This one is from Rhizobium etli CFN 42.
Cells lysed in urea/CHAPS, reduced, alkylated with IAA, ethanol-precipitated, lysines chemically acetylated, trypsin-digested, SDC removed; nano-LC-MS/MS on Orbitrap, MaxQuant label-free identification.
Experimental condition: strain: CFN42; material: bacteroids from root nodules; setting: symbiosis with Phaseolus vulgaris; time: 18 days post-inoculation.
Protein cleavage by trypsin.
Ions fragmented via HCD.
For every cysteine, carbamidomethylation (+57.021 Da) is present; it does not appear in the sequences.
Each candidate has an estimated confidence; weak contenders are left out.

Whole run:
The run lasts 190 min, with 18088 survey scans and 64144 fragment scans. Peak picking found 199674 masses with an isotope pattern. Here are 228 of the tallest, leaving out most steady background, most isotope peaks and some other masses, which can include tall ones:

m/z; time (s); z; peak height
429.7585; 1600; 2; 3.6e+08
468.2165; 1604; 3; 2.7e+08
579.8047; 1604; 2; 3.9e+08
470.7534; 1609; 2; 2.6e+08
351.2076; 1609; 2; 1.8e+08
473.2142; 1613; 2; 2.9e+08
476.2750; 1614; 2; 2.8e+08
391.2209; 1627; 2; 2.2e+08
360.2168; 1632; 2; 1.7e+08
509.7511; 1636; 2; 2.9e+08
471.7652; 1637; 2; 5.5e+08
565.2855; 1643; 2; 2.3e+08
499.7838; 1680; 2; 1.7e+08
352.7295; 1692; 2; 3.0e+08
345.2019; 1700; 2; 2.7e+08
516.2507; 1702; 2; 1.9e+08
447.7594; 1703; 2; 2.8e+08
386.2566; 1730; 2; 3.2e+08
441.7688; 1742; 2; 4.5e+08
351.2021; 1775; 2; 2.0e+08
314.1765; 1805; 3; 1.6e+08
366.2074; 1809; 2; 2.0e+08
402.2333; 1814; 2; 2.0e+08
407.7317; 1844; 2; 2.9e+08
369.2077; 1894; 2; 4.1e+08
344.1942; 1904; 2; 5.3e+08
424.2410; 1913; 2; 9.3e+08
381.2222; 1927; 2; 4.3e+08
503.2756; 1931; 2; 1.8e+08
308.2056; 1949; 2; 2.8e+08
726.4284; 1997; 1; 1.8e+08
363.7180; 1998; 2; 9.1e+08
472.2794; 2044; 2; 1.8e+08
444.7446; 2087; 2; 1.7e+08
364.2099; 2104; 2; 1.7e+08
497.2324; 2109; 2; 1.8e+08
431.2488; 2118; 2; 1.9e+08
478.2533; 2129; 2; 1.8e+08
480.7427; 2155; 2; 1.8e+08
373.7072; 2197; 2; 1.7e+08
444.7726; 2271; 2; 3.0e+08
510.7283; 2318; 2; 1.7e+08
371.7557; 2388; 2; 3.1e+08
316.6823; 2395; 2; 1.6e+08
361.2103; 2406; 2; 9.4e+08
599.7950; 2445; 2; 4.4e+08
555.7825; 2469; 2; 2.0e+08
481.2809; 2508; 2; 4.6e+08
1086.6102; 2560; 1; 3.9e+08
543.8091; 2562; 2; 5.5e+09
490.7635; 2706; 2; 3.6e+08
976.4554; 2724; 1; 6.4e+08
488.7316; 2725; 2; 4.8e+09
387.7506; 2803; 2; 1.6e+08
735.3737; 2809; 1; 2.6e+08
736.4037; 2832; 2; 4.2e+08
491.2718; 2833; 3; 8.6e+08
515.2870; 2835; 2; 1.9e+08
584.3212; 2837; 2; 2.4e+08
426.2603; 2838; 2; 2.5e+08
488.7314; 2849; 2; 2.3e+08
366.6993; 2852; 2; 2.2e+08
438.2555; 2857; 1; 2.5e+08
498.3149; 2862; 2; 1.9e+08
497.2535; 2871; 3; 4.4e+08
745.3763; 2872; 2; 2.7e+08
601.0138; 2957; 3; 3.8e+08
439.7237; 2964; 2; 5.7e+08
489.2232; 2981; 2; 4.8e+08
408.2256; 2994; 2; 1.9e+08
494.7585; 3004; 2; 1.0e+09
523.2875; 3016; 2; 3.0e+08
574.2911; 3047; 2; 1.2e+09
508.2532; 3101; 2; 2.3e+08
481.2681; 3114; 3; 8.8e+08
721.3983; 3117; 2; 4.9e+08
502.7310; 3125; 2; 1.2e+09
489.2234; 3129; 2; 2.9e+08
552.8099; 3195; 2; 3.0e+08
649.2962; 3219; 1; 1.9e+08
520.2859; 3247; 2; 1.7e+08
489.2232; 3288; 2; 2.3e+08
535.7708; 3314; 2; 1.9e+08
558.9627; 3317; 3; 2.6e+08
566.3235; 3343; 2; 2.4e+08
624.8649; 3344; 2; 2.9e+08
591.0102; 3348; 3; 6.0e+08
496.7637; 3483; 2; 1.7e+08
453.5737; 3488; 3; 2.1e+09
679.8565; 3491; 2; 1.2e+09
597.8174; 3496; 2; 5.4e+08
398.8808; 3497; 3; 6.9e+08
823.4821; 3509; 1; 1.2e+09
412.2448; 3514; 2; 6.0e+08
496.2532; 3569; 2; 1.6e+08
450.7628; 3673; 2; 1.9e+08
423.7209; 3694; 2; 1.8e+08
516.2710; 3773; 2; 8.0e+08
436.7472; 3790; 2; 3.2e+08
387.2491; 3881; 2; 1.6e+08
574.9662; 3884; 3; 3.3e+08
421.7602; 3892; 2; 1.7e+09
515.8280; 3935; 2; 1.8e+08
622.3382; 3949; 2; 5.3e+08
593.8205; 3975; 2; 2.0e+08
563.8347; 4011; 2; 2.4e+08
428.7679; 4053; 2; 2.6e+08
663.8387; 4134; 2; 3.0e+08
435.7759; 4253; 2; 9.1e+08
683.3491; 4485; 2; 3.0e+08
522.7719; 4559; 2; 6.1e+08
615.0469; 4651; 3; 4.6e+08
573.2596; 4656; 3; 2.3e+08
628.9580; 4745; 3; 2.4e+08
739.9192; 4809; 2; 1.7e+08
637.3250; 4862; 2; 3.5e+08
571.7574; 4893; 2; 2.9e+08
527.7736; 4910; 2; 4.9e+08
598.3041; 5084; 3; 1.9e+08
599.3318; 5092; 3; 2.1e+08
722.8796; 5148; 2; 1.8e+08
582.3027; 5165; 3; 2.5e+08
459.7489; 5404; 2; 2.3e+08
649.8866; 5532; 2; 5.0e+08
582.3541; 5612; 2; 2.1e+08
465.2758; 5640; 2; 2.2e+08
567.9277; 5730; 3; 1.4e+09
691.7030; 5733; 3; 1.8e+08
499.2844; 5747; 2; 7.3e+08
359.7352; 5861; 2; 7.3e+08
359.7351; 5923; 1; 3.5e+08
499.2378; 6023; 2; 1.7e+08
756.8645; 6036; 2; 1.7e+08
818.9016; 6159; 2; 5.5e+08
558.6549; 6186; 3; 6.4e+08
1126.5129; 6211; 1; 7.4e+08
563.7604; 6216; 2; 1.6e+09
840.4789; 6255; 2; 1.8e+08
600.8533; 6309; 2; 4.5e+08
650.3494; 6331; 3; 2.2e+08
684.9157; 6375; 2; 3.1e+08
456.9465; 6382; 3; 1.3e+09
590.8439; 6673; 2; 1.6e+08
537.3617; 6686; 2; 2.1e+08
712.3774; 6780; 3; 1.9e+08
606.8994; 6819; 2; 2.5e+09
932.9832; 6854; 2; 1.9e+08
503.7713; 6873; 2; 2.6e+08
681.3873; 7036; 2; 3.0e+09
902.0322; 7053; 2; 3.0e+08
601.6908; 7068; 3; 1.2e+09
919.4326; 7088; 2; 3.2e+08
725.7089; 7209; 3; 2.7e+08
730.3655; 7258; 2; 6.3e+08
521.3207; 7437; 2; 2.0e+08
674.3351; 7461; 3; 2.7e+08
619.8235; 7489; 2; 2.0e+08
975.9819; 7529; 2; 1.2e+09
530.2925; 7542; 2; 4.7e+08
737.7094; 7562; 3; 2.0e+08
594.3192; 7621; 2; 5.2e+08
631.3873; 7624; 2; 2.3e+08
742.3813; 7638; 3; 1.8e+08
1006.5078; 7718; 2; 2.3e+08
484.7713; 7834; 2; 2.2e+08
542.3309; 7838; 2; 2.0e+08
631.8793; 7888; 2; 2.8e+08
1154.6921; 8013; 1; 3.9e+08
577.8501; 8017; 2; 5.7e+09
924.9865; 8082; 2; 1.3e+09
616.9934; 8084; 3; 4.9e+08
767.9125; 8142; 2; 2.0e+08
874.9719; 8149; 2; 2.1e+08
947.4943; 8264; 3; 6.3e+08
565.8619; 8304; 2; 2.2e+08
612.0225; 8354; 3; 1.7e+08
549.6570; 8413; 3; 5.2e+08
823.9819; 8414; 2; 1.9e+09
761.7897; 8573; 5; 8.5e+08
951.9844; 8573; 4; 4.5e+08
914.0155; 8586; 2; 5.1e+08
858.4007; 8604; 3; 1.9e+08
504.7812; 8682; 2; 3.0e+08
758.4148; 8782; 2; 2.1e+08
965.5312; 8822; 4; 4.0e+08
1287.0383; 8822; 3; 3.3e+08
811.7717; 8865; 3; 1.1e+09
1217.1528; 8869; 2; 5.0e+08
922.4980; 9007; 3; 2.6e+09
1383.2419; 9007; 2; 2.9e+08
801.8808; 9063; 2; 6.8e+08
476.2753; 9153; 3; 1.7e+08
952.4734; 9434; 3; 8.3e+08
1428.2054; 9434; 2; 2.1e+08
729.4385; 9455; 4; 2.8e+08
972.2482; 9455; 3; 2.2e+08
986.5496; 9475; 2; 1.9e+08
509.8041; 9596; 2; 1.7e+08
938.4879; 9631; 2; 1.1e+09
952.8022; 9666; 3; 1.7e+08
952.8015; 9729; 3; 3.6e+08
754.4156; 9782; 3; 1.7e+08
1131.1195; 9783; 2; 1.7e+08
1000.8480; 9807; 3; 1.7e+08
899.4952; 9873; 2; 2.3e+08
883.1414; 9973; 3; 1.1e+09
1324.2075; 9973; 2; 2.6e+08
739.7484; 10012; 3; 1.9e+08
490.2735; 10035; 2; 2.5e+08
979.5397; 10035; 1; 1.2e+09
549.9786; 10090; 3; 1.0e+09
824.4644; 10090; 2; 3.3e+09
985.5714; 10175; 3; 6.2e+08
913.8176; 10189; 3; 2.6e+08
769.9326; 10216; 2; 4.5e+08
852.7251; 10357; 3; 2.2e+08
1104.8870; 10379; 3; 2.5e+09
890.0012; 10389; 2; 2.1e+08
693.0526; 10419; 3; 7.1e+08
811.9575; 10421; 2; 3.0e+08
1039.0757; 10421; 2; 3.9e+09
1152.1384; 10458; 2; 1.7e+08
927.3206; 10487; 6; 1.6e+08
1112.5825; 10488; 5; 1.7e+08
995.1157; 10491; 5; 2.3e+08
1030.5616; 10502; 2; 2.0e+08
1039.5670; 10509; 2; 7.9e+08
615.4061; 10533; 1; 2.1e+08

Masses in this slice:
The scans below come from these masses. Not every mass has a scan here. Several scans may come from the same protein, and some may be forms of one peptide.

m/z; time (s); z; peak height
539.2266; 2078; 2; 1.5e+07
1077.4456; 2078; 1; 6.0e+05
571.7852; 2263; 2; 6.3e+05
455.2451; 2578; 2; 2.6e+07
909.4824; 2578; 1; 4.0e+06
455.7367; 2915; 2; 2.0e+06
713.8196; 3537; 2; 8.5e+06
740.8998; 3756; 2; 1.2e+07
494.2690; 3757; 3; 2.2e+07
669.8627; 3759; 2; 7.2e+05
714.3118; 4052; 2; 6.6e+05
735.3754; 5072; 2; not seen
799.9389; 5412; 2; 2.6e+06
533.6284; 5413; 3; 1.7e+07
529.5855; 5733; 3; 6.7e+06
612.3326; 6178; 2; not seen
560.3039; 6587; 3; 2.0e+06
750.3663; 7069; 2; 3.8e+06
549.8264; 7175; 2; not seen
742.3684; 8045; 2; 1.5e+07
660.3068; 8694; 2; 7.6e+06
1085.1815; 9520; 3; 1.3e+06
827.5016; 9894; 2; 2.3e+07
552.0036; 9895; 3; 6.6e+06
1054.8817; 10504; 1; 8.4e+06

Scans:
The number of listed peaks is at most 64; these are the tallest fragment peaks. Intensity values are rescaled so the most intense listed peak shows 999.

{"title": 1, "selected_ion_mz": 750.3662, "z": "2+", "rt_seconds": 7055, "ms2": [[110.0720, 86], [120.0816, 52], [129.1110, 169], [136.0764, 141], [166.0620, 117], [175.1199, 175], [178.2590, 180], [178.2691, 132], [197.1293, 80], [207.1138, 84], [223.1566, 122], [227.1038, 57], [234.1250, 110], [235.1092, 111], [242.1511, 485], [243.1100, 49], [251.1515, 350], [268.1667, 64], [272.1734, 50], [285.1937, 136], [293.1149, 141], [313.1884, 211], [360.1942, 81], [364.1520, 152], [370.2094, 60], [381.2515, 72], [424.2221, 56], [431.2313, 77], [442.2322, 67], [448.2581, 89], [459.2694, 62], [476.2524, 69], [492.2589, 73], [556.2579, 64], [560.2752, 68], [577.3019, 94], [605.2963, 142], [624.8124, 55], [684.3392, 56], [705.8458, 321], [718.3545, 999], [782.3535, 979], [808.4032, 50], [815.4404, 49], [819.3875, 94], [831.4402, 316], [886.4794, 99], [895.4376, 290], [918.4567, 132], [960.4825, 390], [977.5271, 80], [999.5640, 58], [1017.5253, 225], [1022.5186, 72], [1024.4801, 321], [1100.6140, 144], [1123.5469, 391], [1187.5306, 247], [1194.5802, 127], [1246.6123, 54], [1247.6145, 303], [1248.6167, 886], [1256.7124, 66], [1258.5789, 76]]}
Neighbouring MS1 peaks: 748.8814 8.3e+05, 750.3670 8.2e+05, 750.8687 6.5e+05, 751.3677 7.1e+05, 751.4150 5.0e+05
ID: AGLAYEIPEYAM(ox)R
Estimated confidence: near certain
Fragment ions: {"y1": 175.12, "y4": 556.26, "y6": 782.35, "y7": 895.44, "y8": 1024.48, "y10": 1258.58, "b3": 242.15, "b4": 313.19, "b5": 476.25, "b6": 605.30, "b8": 815.44, "y4-64": 492.26, "y6-64": 718.35, "y7-64": 831.44, "y8-64": 960.48, "y9-64": 1123.55, "y10-64": 1194.58, "y12-18^2+": 705.85, "a4": 285.19, "a5": 448.26, "a6": 577.30, "int AYE": 364.15, "Y immonium": 136.08}

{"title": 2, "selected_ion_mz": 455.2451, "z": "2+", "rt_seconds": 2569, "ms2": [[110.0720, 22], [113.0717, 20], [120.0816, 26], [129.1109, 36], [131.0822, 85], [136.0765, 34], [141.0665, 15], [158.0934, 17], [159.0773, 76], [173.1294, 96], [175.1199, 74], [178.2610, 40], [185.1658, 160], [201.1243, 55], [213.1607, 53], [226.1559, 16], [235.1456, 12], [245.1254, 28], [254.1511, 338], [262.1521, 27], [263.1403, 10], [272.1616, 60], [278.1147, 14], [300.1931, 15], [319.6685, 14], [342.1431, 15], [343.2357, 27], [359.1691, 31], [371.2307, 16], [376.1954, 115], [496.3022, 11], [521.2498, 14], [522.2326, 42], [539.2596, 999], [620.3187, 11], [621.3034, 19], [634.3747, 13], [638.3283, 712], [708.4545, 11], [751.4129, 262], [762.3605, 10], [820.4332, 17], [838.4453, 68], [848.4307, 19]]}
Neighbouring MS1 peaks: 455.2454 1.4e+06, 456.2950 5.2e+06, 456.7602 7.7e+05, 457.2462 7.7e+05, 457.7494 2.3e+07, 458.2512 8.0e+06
ID: ASLVYNSR
Estimated confidence: near certain
Fragment ions: {"y1": 175.12, "y2": 262.15, "y3": 376.20, "y4": 539.26, "y5": 638.33, "y5^2+": 319.67, "y6": 751.41, "y7": 838.45, "b2": 159.08, "b3": 272.16, "b4": 371.23, "y1-17": 158.09, "y2-17": 245.13, "y3-17": 359.17, "y4-18": 521.25, "y4-17": 522.23, "y5-18": 620.32, "y5-17": 621.30, "y7-18": 820.43, "b2-18": 141.07, "b3-18": 254.15, "a2": 131.08, "a4": 343.24, "int SL-28": 173.13, "int LV-28": 185.17, "int SL": 201.12, "int LV": 213.16, "int VY-28": 235.15, "int VY": 263.14, "int YN": 278.11, "int SLV": 300.19, "Y immonium": 136.08}

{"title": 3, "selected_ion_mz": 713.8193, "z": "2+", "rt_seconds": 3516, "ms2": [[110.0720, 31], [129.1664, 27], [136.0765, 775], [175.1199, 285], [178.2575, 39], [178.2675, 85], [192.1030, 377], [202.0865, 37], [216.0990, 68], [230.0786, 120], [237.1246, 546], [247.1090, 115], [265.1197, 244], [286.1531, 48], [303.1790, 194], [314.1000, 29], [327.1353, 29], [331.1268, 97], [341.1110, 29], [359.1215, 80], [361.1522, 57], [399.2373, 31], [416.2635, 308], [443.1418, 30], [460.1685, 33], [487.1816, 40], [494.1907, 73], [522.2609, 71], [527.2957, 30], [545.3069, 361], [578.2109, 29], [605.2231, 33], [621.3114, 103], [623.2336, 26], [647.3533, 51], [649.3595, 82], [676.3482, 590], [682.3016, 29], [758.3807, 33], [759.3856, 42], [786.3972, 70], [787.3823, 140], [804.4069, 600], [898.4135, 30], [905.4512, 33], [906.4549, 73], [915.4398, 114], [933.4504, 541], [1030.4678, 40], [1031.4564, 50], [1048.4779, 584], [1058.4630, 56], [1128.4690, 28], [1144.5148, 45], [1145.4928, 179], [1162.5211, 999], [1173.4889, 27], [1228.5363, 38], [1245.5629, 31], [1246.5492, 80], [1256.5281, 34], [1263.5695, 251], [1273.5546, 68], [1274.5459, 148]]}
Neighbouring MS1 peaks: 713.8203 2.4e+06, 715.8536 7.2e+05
ID: YTNDEQMELQR
Estimated confidence: near certain
Fragment ions: {"y1": 175.12, "y2": 303.18, "y3": 416.26, "y4": 545.31, "y5": 676.35, "y6": 804.41, "y7": 933.45, "y8": 1048.48, "y9": 1162.52, "y10": 1263.57, "b2": 265.12, "b4": 494.19, "b5": 623.23, "y2-17": 286.15, "y3-17": 399.24, "y4-18": 527.30, "y6-18": 786.40, "y6-17": 787.38, "y7-18": 915.44, "y8-18": 1030.47, "y8-17": 1031.46, "y9-18": 1144.51, "y9-17": 1145.49, "y10-18": 1245.56, "y10-17": 1246.55, "b2-18": 247.11, "b3-18": 361.15, "b5-18": 605.22, "a2": 237.12, "int TN": 216.10, "int ND": 230.08, "int TND": 331.13, "int NDE-18": 341.11, "int NDE": 359.12, "int TNDE": 460.17, "int NDEQ": 487.18, "Y immonium": 136.08}

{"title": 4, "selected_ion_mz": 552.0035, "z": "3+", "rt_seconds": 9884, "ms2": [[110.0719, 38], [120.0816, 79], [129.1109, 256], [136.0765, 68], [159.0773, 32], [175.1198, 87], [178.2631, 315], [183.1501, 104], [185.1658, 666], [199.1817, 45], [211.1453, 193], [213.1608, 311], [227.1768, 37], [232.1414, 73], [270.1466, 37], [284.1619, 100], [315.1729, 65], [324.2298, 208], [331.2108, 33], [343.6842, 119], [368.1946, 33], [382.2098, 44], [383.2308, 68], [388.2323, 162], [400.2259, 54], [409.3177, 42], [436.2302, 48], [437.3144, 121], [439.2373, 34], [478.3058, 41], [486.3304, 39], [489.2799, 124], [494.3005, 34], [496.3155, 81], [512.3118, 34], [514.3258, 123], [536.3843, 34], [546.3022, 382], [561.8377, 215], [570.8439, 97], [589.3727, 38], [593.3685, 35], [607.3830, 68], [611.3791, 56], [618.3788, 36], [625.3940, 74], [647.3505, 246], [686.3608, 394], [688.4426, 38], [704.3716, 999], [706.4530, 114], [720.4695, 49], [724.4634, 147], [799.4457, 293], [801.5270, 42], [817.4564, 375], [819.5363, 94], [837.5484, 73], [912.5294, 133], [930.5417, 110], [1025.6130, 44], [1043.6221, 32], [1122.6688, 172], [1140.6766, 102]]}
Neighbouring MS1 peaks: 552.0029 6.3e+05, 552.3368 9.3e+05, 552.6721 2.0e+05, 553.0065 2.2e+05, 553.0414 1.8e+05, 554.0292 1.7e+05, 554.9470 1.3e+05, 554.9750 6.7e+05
ID: LVSTLPLLLGTGTGVGR
Estimated confidence: near certain
Fragment ions: {"y1": 175.12, "y2": 232.14, "y3": 331.21, "y4": 388.23, "y5": 489.28, "y6": 546.30, "y7": 647.35, "y8": 704.37, "y9": 817.46, "y10": 930.54, "y11": 1043.62, "y12": 1140.68, "y12^2+": 570.84, "b2": 213.16, "b5": 514.33, "b6": 611.38, "b7": 724.46, "b8": 837.55, "y7-18^2+": 315.17, "y8-18": 686.36, "y8-18^2+": 343.68, "y9-18": 799.45, "y9-18^2+": 400.23, "y10-18": 912.53, "y11-18": 1025.61, "y12-18": 1122.67, "y12-18^2+": 561.84, "y13-18^2+": 618.38, "b4-18": 383.23, "b5-18": 496.32, "b6-18": 593.37, "b7-18": 706.45, "b8-18": 819.54, "a2": 185.17, "a5": 486.33, "int GT": 159.08, "int LP-28": 183.15, "int LL-28": 199.18, "int LP": 211.15, "int LL": 227.18, "int LPL": 324.23, "int LPLL": 437.31}

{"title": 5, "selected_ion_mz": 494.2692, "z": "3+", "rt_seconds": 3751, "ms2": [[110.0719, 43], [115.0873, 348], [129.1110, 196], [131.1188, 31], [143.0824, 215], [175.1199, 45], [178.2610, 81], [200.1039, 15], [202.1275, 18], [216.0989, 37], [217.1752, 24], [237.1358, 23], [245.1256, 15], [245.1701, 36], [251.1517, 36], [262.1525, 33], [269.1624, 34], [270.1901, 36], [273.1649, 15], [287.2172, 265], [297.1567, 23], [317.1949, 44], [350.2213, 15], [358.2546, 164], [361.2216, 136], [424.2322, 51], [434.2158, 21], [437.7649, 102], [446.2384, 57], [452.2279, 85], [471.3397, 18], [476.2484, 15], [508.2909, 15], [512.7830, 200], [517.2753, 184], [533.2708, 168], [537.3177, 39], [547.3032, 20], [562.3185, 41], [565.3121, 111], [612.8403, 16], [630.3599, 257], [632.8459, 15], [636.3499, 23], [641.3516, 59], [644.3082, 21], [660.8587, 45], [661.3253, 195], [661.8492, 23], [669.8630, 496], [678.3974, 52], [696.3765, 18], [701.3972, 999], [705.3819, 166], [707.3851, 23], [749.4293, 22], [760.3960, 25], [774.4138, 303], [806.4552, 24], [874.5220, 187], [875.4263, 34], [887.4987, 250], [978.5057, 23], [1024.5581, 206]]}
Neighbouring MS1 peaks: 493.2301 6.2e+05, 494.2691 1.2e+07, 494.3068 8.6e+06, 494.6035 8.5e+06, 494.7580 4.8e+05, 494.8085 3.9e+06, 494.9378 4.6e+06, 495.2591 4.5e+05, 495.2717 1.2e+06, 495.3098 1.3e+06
ID: AAGGTVHLIQGDVSR
Estimated confidence: near certain
Fragment ions: {"y1": 175.12, "y2": 262.15, "y3": 361.22, "y4": 476.25, "y5": 533.27, "y6": 661.33, "y7": 774.41, "y8": 887.50, "y9": 1024.56, "y9^2+": 512.78, "y10^2+": 562.32, "y11^2+": 612.84, "y12^2+": 641.35, "y13^2+": 669.86, "y14^2+": 705.38, "b2": 143.08, "b3": 200.10, "b8": 707.39, "y2-17": 245.13, "y6-17": 644.31, "y13-18^2+": 660.86, "y14-18^2+": 696.38, "a2": 115.09, "int GGT": 216.10, "int VH": 237.14, "int HL": 251.15, "int VHL": 350.22, "H immonium": 110.07}

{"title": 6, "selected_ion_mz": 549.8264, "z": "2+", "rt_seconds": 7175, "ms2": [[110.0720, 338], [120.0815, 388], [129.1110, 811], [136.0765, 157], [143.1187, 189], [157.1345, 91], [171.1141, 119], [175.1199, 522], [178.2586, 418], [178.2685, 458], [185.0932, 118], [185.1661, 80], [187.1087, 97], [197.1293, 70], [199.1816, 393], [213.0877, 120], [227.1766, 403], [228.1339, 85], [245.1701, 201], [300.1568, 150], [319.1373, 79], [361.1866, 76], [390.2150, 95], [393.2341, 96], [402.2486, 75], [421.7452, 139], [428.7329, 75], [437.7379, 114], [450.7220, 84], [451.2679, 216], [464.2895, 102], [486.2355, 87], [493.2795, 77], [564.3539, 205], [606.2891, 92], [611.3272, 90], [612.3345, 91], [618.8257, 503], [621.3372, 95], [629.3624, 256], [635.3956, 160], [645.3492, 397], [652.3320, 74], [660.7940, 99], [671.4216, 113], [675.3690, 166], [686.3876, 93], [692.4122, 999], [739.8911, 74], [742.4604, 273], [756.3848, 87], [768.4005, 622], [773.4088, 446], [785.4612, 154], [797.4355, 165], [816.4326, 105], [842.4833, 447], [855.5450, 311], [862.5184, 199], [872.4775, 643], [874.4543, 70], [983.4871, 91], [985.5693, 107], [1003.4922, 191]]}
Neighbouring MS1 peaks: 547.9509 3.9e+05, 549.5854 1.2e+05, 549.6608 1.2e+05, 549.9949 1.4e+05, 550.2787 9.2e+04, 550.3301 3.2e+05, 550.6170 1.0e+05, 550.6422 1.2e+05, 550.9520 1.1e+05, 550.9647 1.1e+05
ID: ILVQGWLNR
Estimated confidence: near certain
Fragment ions: {"y1": 175.12, "y3": 402.25, "y5": 645.35, "y6": 773.41, "y7": 872.48, "y8": 985.57, "y8^2+": 493.28, "b2": 227.18, "y6-17": 756.38, "a2": 199.18}

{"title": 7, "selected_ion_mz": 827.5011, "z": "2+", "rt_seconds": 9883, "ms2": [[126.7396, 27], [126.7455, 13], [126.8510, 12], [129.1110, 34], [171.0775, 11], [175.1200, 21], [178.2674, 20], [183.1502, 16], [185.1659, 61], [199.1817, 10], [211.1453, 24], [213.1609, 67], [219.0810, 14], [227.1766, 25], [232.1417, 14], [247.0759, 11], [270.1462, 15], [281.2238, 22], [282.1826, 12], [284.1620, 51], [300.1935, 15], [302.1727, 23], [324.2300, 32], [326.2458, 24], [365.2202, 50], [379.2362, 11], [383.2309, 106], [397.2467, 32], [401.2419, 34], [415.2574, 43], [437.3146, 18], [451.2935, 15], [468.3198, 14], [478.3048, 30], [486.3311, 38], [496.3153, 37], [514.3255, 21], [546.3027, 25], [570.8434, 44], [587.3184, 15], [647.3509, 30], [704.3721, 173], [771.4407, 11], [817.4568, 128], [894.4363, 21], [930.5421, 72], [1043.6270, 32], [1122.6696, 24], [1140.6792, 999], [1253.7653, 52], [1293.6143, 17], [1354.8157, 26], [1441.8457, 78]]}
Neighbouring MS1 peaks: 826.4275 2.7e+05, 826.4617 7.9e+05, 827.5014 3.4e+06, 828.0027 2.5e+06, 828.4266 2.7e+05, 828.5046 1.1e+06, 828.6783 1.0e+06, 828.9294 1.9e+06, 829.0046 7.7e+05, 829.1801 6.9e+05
The same neutral mass as scan 4, in a different charge state and at about the same time. The peaks in common include scan 4's y6, y7, y8, y9, y10, y11, y12 and y12^2+.
ID: LVSTLPLLLGTGTGVGR
Estimated confidence: near certain
Fragment ions: {"y1": 175.12, "y2": 232.14, "y6": 546.30, "y7": 647.35, "y8": 704.37, "y9": 817.46, "y10": 930.54, "y11": 1043.63, "y12": 1140.68, "y12^2+": 570.84, "y13": 1253.77, "y14": 1354.82, "y15": 1441.85, "b2": 213.16, "b3": 300.19, "b4": 401.24, "b5": 514.33, "y12-18": 1122.67, "b3-18": 282.18, "b4-18": 383.23, "b5-18": 496.32, "a2": 185.17, "a5": 486.33, "int LP-28": 183.15, "int LL-28": 199.18, "int LP": 211.15, "int LL": 227.18, "int STL-18": 284.16, "int STL": 302.17, "int LPL": 324.23, "int LPLL": 437.31}

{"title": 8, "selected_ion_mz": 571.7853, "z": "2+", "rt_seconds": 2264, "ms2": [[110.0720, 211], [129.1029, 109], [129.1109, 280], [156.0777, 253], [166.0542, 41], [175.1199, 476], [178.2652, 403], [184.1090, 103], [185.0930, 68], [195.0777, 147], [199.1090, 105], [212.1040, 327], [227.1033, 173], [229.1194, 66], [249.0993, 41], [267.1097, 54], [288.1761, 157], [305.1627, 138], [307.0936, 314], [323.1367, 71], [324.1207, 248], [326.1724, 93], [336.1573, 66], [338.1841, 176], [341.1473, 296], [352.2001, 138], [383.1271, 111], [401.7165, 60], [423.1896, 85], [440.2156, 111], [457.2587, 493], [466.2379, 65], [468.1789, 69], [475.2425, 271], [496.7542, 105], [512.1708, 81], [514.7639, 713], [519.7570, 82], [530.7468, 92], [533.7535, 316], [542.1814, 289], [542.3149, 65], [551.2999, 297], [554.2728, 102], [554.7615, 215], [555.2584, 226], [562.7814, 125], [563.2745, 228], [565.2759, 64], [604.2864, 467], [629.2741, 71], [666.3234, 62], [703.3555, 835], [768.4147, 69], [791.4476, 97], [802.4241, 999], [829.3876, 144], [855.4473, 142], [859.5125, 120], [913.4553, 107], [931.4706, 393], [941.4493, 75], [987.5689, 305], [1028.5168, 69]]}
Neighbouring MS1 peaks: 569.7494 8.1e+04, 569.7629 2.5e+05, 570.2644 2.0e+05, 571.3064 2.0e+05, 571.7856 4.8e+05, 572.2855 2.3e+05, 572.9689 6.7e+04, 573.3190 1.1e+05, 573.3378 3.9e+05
ID: NPEVVEHYR
Estimated confidence: near certain
Fragment ions: {"y1": 175.12, "y2": 338.18, "y3": 475.24, "y4": 604.29, "y5": 703.36, "y6": 802.42, "y6^2+": 401.72, "y7": 931.47, "y7^2+": 466.24, "y8": 1028.52, "y8^2+": 514.76, "b2": 212.10, "b3": 341.15, "b4": 440.22, "y7-18": 913.46, "b2-17": 195.08, "b3-18": 323.14, "b3-17": 324.12, "b4-17": 423.19, "a2": 184.11, "parent-18^2+": 562.78, "parent-17^2+": 563.27, "int PE-28": 199.11, "int PE": 227.10, "int EV": 229.12, "int EH-18": 249.10, "int EH": 267.11, "int PEV": 326.17, "H immonium": 110.07}

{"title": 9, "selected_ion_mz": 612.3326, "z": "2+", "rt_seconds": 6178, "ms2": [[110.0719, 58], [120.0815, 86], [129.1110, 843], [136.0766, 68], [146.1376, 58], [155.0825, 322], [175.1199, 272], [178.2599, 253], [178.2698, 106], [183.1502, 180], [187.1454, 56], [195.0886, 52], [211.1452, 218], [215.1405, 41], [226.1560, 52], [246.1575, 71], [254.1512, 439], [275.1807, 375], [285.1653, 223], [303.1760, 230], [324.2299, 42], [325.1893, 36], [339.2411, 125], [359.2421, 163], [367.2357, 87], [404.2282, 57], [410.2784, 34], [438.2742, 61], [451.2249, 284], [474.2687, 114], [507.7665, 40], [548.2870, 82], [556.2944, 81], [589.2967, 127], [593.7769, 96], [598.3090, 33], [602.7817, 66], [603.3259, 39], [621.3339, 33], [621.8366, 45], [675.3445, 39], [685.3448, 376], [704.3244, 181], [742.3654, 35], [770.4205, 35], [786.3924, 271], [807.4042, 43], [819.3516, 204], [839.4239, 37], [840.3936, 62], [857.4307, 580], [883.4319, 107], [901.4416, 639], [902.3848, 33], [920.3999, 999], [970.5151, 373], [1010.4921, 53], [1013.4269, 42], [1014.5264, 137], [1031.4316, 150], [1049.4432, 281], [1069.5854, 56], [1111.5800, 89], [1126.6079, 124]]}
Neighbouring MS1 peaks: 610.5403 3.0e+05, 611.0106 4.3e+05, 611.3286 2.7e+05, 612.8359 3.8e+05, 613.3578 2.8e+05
ID: PGVIATPFHER
Estimated confidence: near certain
Fragment ions: {"y1": 175.12, "y5": 685.34, "y6": 786.39, "y7": 857.43, "y8": 970.52, "y9": 1069.59, "y10": 1126.61, "b2": 155.08, "b3": 254.15, "b4": 367.24, "b5": 438.27, "y7-18": 839.42, "a3": 226.16, "a4": 339.24, "a5": 410.28, "parent-18^2+": 603.33, "H immonium": 110.07, "F immonium": 120.08}

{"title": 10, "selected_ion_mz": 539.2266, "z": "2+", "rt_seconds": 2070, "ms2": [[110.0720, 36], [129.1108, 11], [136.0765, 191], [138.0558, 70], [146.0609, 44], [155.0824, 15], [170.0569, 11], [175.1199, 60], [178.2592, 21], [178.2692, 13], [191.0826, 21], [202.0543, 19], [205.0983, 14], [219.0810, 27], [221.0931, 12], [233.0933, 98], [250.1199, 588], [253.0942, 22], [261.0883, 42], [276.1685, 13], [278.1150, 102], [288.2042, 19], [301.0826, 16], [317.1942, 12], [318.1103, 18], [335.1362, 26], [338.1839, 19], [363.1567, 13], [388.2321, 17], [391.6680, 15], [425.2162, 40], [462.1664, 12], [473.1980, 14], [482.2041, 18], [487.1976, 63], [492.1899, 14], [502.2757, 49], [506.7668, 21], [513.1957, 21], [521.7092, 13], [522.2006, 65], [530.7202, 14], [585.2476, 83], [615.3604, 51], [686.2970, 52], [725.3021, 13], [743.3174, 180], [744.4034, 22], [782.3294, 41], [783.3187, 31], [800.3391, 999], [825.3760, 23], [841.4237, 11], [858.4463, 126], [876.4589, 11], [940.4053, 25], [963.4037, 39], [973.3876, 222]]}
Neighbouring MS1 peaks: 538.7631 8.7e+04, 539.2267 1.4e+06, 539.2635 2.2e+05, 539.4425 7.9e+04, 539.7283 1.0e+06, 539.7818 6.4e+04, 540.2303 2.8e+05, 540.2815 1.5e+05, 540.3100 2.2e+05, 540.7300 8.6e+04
ID: NYGGTCSYR
Estimated confidence: near certain
Fragment ions: {"y1": 175.12, "y2": 338.18, "y3": 425.22, "y4": 585.25, "y5": 686.30, "y6": 743.32, "y7": 800.34, "y8": 963.40, "y8^2+": 482.20, "b2": 278.12, "b3": 335.14, "y6-18": 725.30, "y6-18^2+": 363.16, "y7-18": 782.33, "y7-17": 783.32, "y7-18^2+": 391.67, "y8-18^2+": 473.20, "b2-17": 261.09, "b3-17": 318.11, "a2": 250.12, "int YG": 221.09, "Y immonium": 136.08}

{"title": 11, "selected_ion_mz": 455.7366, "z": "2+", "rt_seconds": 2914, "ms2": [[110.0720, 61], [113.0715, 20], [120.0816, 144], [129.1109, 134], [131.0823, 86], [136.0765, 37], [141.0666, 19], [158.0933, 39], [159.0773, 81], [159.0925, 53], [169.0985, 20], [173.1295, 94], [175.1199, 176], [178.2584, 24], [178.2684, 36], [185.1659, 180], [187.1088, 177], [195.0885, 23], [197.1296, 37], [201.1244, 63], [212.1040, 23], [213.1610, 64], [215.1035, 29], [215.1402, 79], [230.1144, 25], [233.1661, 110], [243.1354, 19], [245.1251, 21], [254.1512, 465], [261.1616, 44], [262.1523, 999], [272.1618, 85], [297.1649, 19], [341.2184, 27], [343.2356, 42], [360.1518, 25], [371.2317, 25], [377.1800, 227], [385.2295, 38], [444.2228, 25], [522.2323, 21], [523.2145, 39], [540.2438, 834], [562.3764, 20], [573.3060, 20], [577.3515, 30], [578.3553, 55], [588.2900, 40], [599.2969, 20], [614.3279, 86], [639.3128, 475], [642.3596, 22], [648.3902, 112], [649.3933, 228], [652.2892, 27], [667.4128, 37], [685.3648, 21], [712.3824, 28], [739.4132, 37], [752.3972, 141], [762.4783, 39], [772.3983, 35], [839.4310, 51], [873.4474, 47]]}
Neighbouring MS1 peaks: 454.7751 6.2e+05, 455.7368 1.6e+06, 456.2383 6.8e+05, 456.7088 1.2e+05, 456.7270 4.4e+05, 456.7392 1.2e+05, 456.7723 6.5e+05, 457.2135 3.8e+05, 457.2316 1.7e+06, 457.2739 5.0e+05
Compared with scan 2, the neutral mass is about 0.98 Da heavier. Shared peaks include that scan's b2, b3, b4, y1 and y2. Moved by the same mass: scan 2's y3 to 377.18, y4 to 540.24, y5 to 639.31, y6 to 752.40, y7 to 839.43.
ID: ASLVYN(deam)SR
Estimated confidence: near certain
Fragment ions: {"y1": 175.12, "y2": 262.15, "y3": 377.18, "y4": 540.24, "y5": 639.31, "y6": 752.40, "y7": 839.43, "b2": 159.08, "b3": 272.16, "b4": 371.23, "y1-17": 158.09, "y2-17": 245.13, "y3-17": 360.15, "y4-18": 522.23, "y4-17": 523.21, "b2-18": 141.07, "b3-18": 254.15, "a2": 131.08, "a4": 343.24, "int SL-28": 173.13, "int LV-28": 185.17, "int SL": 201.12, "int LV": 213.16, "Y immonium": 136.08}

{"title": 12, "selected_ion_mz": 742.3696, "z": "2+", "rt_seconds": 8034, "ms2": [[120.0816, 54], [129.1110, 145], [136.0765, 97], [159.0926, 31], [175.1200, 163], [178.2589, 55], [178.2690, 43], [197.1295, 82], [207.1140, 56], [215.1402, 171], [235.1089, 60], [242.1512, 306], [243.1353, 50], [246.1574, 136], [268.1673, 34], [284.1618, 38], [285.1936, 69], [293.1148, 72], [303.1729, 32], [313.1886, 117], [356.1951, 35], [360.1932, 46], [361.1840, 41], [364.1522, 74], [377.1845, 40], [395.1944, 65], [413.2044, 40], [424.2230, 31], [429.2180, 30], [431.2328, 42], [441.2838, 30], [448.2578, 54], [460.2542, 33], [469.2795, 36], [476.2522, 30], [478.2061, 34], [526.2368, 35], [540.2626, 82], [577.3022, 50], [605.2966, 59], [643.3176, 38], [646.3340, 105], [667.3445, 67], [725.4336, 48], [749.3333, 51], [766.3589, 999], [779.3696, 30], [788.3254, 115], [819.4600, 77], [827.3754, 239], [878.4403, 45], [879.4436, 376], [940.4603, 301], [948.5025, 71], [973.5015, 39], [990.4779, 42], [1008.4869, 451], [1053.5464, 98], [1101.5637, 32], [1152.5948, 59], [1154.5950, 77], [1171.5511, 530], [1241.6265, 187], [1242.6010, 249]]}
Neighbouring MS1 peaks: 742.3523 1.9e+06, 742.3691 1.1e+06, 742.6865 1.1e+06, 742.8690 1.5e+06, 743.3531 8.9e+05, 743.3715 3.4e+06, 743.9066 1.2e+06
Relative to scan 1, the neutral mass is about 15.99 Da lighter. Shared peaks include scan 1's b3, b4, b5, b6 and y1. Moved by the same mass: scan 1's y4 to 540.26, y6 to 766.36, y7 to 879.44, y8 to 1008.49.
ID: AGLAYEIPEYAMR
Estimated confidence: near certain
Fragment ions: {"y1": 175.12, "y4": 540.26, "y6": 766.36, "y7": 879.44, "y8": 1008.49, "y9": 1171.55, "b3": 242.15, "b4": 313.19, "b5": 476.25, "b6": 605.30, "y6-17": 749.33, "y8-18": 990.48, "a4": 285.19, "a5": 448.26, "a6": 577.30, "int AY-28": 207.11, "int AY": 235.11, "int YE": 293.11, "int AYE": 364.15, "Y immonium": 136.08}
Likely interfering peptide: EISTLLCYEVTR, charge 2, m/z 742.38; its peaks: b2 243.14, y5 667.34, y6 827.38, y7 940.46, y8 1053.55, y9 1154.60, y10 1241.63

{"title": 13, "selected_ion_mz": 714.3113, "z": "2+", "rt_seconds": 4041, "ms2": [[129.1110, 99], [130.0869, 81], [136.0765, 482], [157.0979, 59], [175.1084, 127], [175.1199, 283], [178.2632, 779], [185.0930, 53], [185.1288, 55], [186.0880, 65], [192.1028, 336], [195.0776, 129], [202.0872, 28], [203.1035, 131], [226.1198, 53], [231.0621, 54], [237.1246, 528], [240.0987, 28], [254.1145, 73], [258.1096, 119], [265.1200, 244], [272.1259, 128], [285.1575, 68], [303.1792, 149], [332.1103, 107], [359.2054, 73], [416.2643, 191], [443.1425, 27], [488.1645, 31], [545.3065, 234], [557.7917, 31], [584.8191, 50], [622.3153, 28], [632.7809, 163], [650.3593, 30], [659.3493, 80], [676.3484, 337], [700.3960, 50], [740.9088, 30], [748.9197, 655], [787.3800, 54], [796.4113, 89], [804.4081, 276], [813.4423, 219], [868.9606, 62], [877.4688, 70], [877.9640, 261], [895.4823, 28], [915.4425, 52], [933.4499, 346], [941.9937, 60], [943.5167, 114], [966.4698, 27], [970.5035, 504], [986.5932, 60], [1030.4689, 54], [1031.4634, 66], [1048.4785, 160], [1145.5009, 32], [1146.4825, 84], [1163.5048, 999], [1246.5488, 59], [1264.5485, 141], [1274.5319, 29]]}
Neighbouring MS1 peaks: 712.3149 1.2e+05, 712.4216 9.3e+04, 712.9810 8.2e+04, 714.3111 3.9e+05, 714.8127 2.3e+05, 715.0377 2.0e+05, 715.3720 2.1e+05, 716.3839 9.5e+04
ID: YTDDEQMELQR
Estimated confidence: near certain
Fragment ions: {"y1": 175.12, "y2": 303.18, "y3": 416.26, "y4": 545.31, "y5": 676.35, "y6": 804.41, "y7": 933.45, "y8": 1048.48, "y9": 1163.50, "y10": 1264.55, "y10^2+": 632.78, "b2": 265.12, "y6-17": 787.38, "y7-18": 915.44, "y8-18": 1030.47, "y9-18": 1145.50, "y9-17": 1146.48, "y10-18": 1246.55, "a2": 237.12, "int DD": 231.06, "int EQ-18": 240.10, "int EQ": 258.11, "int TDD": 332.11, "int DDEQ": 488.16, "Y immonium": 136.08, "y8-18 13C": 1031.46}

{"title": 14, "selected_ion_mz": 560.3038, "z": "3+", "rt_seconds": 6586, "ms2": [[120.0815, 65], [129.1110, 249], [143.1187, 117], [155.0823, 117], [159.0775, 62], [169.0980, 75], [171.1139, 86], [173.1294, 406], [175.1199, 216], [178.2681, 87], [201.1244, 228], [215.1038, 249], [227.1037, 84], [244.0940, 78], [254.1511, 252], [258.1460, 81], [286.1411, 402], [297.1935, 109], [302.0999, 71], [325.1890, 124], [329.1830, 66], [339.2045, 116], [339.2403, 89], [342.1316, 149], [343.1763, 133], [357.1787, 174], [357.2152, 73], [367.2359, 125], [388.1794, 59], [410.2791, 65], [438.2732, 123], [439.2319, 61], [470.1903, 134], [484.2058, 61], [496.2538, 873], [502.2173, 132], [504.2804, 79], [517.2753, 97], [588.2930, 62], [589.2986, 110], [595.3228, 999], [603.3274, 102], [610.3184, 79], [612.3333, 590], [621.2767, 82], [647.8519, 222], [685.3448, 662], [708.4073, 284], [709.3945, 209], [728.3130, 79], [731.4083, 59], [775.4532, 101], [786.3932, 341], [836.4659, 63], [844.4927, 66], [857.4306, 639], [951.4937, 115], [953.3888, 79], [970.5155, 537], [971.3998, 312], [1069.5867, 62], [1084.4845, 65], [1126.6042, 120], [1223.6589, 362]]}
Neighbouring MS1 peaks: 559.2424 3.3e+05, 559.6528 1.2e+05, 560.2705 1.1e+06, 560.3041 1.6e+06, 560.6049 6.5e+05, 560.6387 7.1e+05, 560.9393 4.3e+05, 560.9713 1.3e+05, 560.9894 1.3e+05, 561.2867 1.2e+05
Against scan 9, the neutral mass is about 455.24 Da heavier. The peaks in common include that scan's y1, y5, y6, y7, y8, y9 and y10. Moved by the same mass: scan 9's b2 to 610.32 (b7 here), b3 to 709.39 (b8 here).
ID: VN(deam)AVAPGVIATPFHER
Estimated confidence: near certain
Fragment ions: {"y1": 175.12, "y4": 588.29, "y5": 685.34, "y5^2+": 343.18, "y6": 786.39, "y7": 857.43, "y8": 970.52, "y9": 1069.59, "y10": 1126.60, "y11": 1223.66, "y11^2+": 612.33, "y12^2+": 647.85, "b2": 215.10, "b3": 286.14, "b7": 610.32, "b8": 709.39, "y11-18^2+": 603.33, "a3": 258.15, "int AV-28": 143.12, "int PG": 155.08, "int AP": 169.10, "int AV": 171.11, "int PGV": 254.15, "int VAPG": 325.19, "int AVAP": 339.20, "int N(deam)AVA": 357.18, "int PGVI": 367.24, "int PGVIA": 438.27, "F immonium": 120.08}

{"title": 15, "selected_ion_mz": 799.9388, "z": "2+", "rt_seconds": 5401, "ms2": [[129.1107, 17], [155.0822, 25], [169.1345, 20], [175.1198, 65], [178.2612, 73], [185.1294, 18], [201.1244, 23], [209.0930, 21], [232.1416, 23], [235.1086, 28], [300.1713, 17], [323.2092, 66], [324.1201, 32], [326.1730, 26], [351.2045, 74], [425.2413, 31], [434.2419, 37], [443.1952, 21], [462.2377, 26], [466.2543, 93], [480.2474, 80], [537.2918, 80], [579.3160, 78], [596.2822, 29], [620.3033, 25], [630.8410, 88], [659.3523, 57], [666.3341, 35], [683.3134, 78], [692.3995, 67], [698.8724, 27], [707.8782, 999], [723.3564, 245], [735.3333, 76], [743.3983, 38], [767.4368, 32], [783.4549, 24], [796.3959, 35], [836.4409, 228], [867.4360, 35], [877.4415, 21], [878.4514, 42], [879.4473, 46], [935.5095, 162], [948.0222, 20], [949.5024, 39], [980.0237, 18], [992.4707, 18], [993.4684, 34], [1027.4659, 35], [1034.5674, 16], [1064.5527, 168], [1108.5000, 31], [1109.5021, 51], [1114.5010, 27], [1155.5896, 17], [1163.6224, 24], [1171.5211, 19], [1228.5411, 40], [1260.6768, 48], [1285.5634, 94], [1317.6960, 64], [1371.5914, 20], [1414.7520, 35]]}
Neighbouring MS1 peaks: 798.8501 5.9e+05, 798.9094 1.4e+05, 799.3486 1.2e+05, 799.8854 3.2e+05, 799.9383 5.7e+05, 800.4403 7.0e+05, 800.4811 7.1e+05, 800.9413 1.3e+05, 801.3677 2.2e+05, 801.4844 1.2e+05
ID: LAPGPVEVIGEAPHGR
Estimated confidence: near certain
Fragment ions: {"y1": 175.12, "y2": 232.14, "y4": 466.25, "y5": 537.29, "y6": 666.33, "y7": 723.36, "y8": 836.44, "y9": 935.51, "y10": 1064.55, "y11": 1163.62, "y12": 1260.68, "y12^2+": 630.84, "y13": 1317.70, "y13^2+": 659.35, "y14": 1414.75, "y14^2+": 707.88, "y15^2+": 743.40, "b2": 185.13, "y14-18^2+": 698.87, "int PG": 155.08, "int PVE": 326.17, "int PGPV": 351.20, "int PVEV": 425.24, "int PGPVE": 480.25, "int PGPVEV": 579.32}

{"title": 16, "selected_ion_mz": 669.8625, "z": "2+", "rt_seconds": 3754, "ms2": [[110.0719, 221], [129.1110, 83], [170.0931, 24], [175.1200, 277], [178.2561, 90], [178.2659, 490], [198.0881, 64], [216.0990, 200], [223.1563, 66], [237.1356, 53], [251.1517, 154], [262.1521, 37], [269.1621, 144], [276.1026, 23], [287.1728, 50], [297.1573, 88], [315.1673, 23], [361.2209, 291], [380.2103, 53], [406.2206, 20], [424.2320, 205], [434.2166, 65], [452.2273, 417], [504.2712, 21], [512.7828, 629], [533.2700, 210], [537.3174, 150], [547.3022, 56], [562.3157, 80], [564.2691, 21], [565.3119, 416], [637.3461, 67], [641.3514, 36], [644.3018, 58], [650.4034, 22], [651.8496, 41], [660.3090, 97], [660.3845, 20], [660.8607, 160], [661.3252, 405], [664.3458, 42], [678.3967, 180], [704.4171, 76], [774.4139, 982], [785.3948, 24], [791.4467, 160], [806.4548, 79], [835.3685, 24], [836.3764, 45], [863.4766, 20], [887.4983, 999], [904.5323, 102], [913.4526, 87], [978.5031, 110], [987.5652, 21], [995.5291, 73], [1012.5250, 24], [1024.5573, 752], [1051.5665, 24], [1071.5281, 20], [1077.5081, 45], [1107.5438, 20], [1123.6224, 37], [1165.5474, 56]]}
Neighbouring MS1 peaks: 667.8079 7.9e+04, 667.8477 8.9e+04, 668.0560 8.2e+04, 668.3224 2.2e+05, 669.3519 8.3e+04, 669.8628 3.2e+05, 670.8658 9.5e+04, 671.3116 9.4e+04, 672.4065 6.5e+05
Relative to scan 5, the neutral mass is about 142.08 Da lighter. Shared peaks include scan 5's y5, y6, y7, y8, y9, y9^2+, y10^2+ and y12^2+. Moved by the same mass: that scan's b8 to 565.31 (b6 here).
ID: GGTVHLIQGDVSR
Estimated confidence: near certain
Fragment ions: {"y1": 175.12, "y2": 262.15, "y3": 361.22, "y5": 533.27, "y6": 661.33, "y7": 774.41, "y8": 887.50, "y9": 1024.56, "y9^2+": 512.78, "y10": 1123.62, "y10^2+": 562.32, "y12^2+": 641.35, "b3": 216.10, "b4": 315.17, "b5": 452.23, "b6": 565.31, "b7": 678.40, "b8": 806.45, "b9": 863.48, "b10": 978.50, "y6-17": 644.30, "y9-17^2+": 504.27, "b3-18": 198.09, "b4-18": 297.16, "b5-18": 434.22, "b6-18": 547.30, "b7-18": 660.38, "a4": 287.17, "a5": 424.23, "a6": 537.32, "a7": 650.40, "parent-18^2+": 660.86, "int HL-28": 223.16, "int VH": 237.14, "int HL": 251.15, "H immonium": 110.07}

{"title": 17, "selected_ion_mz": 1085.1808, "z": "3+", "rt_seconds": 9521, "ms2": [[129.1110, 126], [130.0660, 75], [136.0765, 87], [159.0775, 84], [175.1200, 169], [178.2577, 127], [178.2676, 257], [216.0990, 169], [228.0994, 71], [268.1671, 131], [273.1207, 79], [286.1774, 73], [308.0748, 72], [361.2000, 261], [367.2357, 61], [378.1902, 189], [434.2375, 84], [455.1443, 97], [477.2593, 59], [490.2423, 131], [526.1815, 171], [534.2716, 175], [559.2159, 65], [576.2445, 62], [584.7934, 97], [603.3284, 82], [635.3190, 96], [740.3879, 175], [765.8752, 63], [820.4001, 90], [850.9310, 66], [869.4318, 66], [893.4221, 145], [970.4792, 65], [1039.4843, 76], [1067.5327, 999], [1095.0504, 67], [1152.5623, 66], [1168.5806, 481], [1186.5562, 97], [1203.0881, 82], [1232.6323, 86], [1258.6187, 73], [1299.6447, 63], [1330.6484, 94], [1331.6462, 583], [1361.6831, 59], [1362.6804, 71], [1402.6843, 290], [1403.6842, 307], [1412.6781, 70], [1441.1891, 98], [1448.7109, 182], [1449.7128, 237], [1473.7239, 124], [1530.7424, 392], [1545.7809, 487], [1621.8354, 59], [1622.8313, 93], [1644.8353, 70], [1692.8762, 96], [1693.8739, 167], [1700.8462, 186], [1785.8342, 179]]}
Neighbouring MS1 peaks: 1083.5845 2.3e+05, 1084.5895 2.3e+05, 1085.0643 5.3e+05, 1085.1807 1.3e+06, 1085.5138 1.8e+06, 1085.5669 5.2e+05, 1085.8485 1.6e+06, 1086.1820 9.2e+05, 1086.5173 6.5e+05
ID: GTSQGYGAQTDSWTLGLGAAYTPTEHIEWR
Estimated confidence: near certain
Fragment ions: {"y1": 175.12, "y2": 361.20, "y3": 490.24, "y4": 603.33, "y5": 740.39, "y6": 869.43, "y7": 970.48, "y8": 1067.53, "y8^2+": 534.27, "y9": 1168.58, "y9^2+": 584.79, "y10": 1331.65, "y11": 1402.68, "y12": 1473.72, "y13": 1530.74, "y13^2+": 765.88, "y15": 1700.85, "y15^2+": 850.93, "y24^2+": 1330.65, "b2": 159.08, "b3-18": 228.10, "b6-18": 576.24, "int SQ": 216.10, "int SQG": 273.12, "Y immonium": 136.08, "y11 13C": 1403.68}

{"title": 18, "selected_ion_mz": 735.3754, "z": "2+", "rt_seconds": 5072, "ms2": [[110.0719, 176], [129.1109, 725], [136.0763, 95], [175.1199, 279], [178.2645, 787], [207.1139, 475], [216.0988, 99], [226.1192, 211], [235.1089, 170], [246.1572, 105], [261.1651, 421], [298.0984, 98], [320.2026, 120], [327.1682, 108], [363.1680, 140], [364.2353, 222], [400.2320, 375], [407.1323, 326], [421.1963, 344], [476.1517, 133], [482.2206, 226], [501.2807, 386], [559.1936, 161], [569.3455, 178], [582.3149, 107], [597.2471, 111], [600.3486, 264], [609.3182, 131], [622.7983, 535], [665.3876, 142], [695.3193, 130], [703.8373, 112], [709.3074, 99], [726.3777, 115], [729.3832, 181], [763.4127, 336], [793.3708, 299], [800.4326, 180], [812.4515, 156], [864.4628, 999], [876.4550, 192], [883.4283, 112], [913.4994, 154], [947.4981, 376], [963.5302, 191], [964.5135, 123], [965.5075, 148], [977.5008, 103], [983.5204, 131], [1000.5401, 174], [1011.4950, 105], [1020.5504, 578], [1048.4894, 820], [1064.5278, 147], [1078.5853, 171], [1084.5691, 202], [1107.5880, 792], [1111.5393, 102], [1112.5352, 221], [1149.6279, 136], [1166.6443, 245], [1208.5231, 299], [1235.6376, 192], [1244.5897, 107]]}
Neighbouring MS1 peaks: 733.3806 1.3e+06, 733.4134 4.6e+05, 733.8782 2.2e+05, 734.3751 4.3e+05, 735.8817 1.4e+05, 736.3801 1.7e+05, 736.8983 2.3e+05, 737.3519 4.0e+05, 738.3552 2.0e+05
ID: SFQSGVTYVTPQR
Estimated confidence: near certain
Fragment ions: {"y1": 175.12, "y3": 400.23, "y4": 501.28, "y5": 600.35, "y6": 763.41, "y7": 864.46, "y8": 963.53, "y9": 1020.55, "y10": 1107.59, "y11": 1235.64, "b2": 235.11, "b3": 363.17, "y11-18^2+": 609.32, "a2": 207.11, "parent-18^2+": 726.38, "int TPQ": 327.17, "Y immonium": 136.08}

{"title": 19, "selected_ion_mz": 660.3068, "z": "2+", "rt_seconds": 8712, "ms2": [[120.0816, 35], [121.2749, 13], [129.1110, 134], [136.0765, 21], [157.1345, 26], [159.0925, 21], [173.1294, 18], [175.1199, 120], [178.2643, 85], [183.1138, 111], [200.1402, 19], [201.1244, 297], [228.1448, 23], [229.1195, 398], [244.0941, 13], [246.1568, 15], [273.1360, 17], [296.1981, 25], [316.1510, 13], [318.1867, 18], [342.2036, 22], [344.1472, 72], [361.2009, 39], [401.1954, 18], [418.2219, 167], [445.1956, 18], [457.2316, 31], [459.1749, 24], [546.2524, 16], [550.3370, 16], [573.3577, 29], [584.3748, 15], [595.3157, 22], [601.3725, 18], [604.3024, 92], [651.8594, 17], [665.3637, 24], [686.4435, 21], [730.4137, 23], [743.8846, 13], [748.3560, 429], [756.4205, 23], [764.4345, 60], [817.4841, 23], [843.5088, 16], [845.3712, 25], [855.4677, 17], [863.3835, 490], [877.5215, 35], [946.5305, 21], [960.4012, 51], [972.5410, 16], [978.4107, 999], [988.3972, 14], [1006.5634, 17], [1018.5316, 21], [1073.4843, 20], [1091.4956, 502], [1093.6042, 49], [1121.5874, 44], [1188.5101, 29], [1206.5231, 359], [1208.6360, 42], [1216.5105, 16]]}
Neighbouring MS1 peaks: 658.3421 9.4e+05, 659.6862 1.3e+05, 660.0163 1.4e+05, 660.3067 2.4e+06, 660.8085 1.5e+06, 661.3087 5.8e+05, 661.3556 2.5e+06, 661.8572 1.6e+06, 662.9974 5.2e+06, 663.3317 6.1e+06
ID: LDIDDSGWGWR
Estimated confidence: toss-up
Also possible: LDLDDSGWGWR - toss-up
Leucine and isoleucine cannot be told apart here.
Fragment ions, assuming the first: {"y1": 175.12, "y2": 361.20, "y3": 418.22, "y4": 604.30, "y6": 748.36, "y7": 863.38, "y8": 978.41, "y9": 1091.50, "y9^2+": 546.25, "y10": 1206.52, "b2": 229.12, "b3": 342.20, "b4": 457.23, "y3-17": 401.20, "y7-18": 845.37, "y8-18": 960.40, "y9-18": 1073.48, "y10-18": 1188.51, "a2": 201.12, "int DID": 344.15, "int DIDD": 459.17, "W immonium": 159.09}

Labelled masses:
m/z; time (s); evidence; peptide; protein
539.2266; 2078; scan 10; NYGGTCSYR; Probable outer membrane protein (Q2K981)
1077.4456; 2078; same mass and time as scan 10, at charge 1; NYGGTCSYR; Probable outer membrane protein (Q2K981)
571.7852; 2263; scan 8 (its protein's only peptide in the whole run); NPEVVEHYR; Phosphoglycerate dehydrogenase protein (Q2JYR7) (rests on one peptide)
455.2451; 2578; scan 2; ASLVYNSR; Probable outer membrane protein (Q2K981)
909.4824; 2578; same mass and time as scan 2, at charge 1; ASLVYNSR; Probable outer membrane protein (Q2K981)
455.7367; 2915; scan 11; ASLVYN(deam)SR; Probable outer membrane protein (Q2K981)
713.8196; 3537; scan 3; YTNDEQMELQR; Probable dehydrogenase/reductase protein (Q2K0J6)
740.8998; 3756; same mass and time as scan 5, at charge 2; AAGGTVHLIQGDVSR; Probable dehydrogenase/reductase protein (Q2K0J6)
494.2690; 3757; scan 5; AAGGTVHLIQGDVSR; Probable dehydrogenase/reductase protein (Q2K0J6)
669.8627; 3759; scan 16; GGTVHLIQGDVSR; Probable dehydrogenase/reductase protein (Q2K0J6)
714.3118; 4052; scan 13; YTDDEQMELQR; Probable dehydrogenase/reductase protein (Q2K0J6) (or a close relative)
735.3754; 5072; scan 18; SFQSGVTYVTPQR; Probable outer membrane protein (Q2K981)
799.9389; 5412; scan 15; LAPGPVEVIGEAPHGR; Metallo-beta-lactamase family protein (Q2K9R7)
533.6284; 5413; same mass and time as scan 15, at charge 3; LAPGPVEVIGEAPHGR; Metallo-beta-lactamase family protein (Q2K9R7)
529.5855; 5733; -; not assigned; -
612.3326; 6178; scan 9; PGVIATPFHER; Probable dehydrogenase/reductase protein (Q2K0J6)
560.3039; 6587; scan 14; VN(deam)AVAPGVIATPFHER; Probable dehydrogenase/reductase protein (Q2K0J6)
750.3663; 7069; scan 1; AGLAYEIPEYAM(ox)R; Probable outer membrane protein (Q2K981)
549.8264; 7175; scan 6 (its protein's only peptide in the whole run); ILVQGWLNR; Nitrate/sulfonate/bicarbonate ABC transporter, permease protein (Q2K3H6) (rests on one peptide)
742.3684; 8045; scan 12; AGLAYEIPEYAMR; Probable outer membrane protein (Q2K981)
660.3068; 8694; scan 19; LDIDDSGWGWR (I or L uncertain); Probable outer membrane protein (Q2K981)
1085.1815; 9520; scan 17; GTSQGYGAQTDSWTLGLGAAYTPTEHIEWR; Probable outer membrane protein (Q2K981)
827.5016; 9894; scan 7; LVSTLPLLLGTGTGVGR; Probable outer membrane protein (Q2K981)
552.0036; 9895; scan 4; LVSTLPLLLGTGTGVGR; Probable outer membrane protein (Q2K981)
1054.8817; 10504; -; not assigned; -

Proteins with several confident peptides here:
- Scans 1, 2, 4, 7, 10, 11, 12, 17, 18 and 19: 7 peptides of Probable outer membrane protein (RHE_CH01812, Q2K981). These scans cover residues 45-57, 139-147, 173-221 and 339-368 of its 415 residues.
- Scans 3, 5, 9, 13, 14 and 16: 6 peptides of Probable dehydrogenase/reductase protein (RHE_PE00207, Q2K0J6). These scans cover residues 65-79 and 194-220 of its 264 residues. 1 of the peptides could also come from a close relative.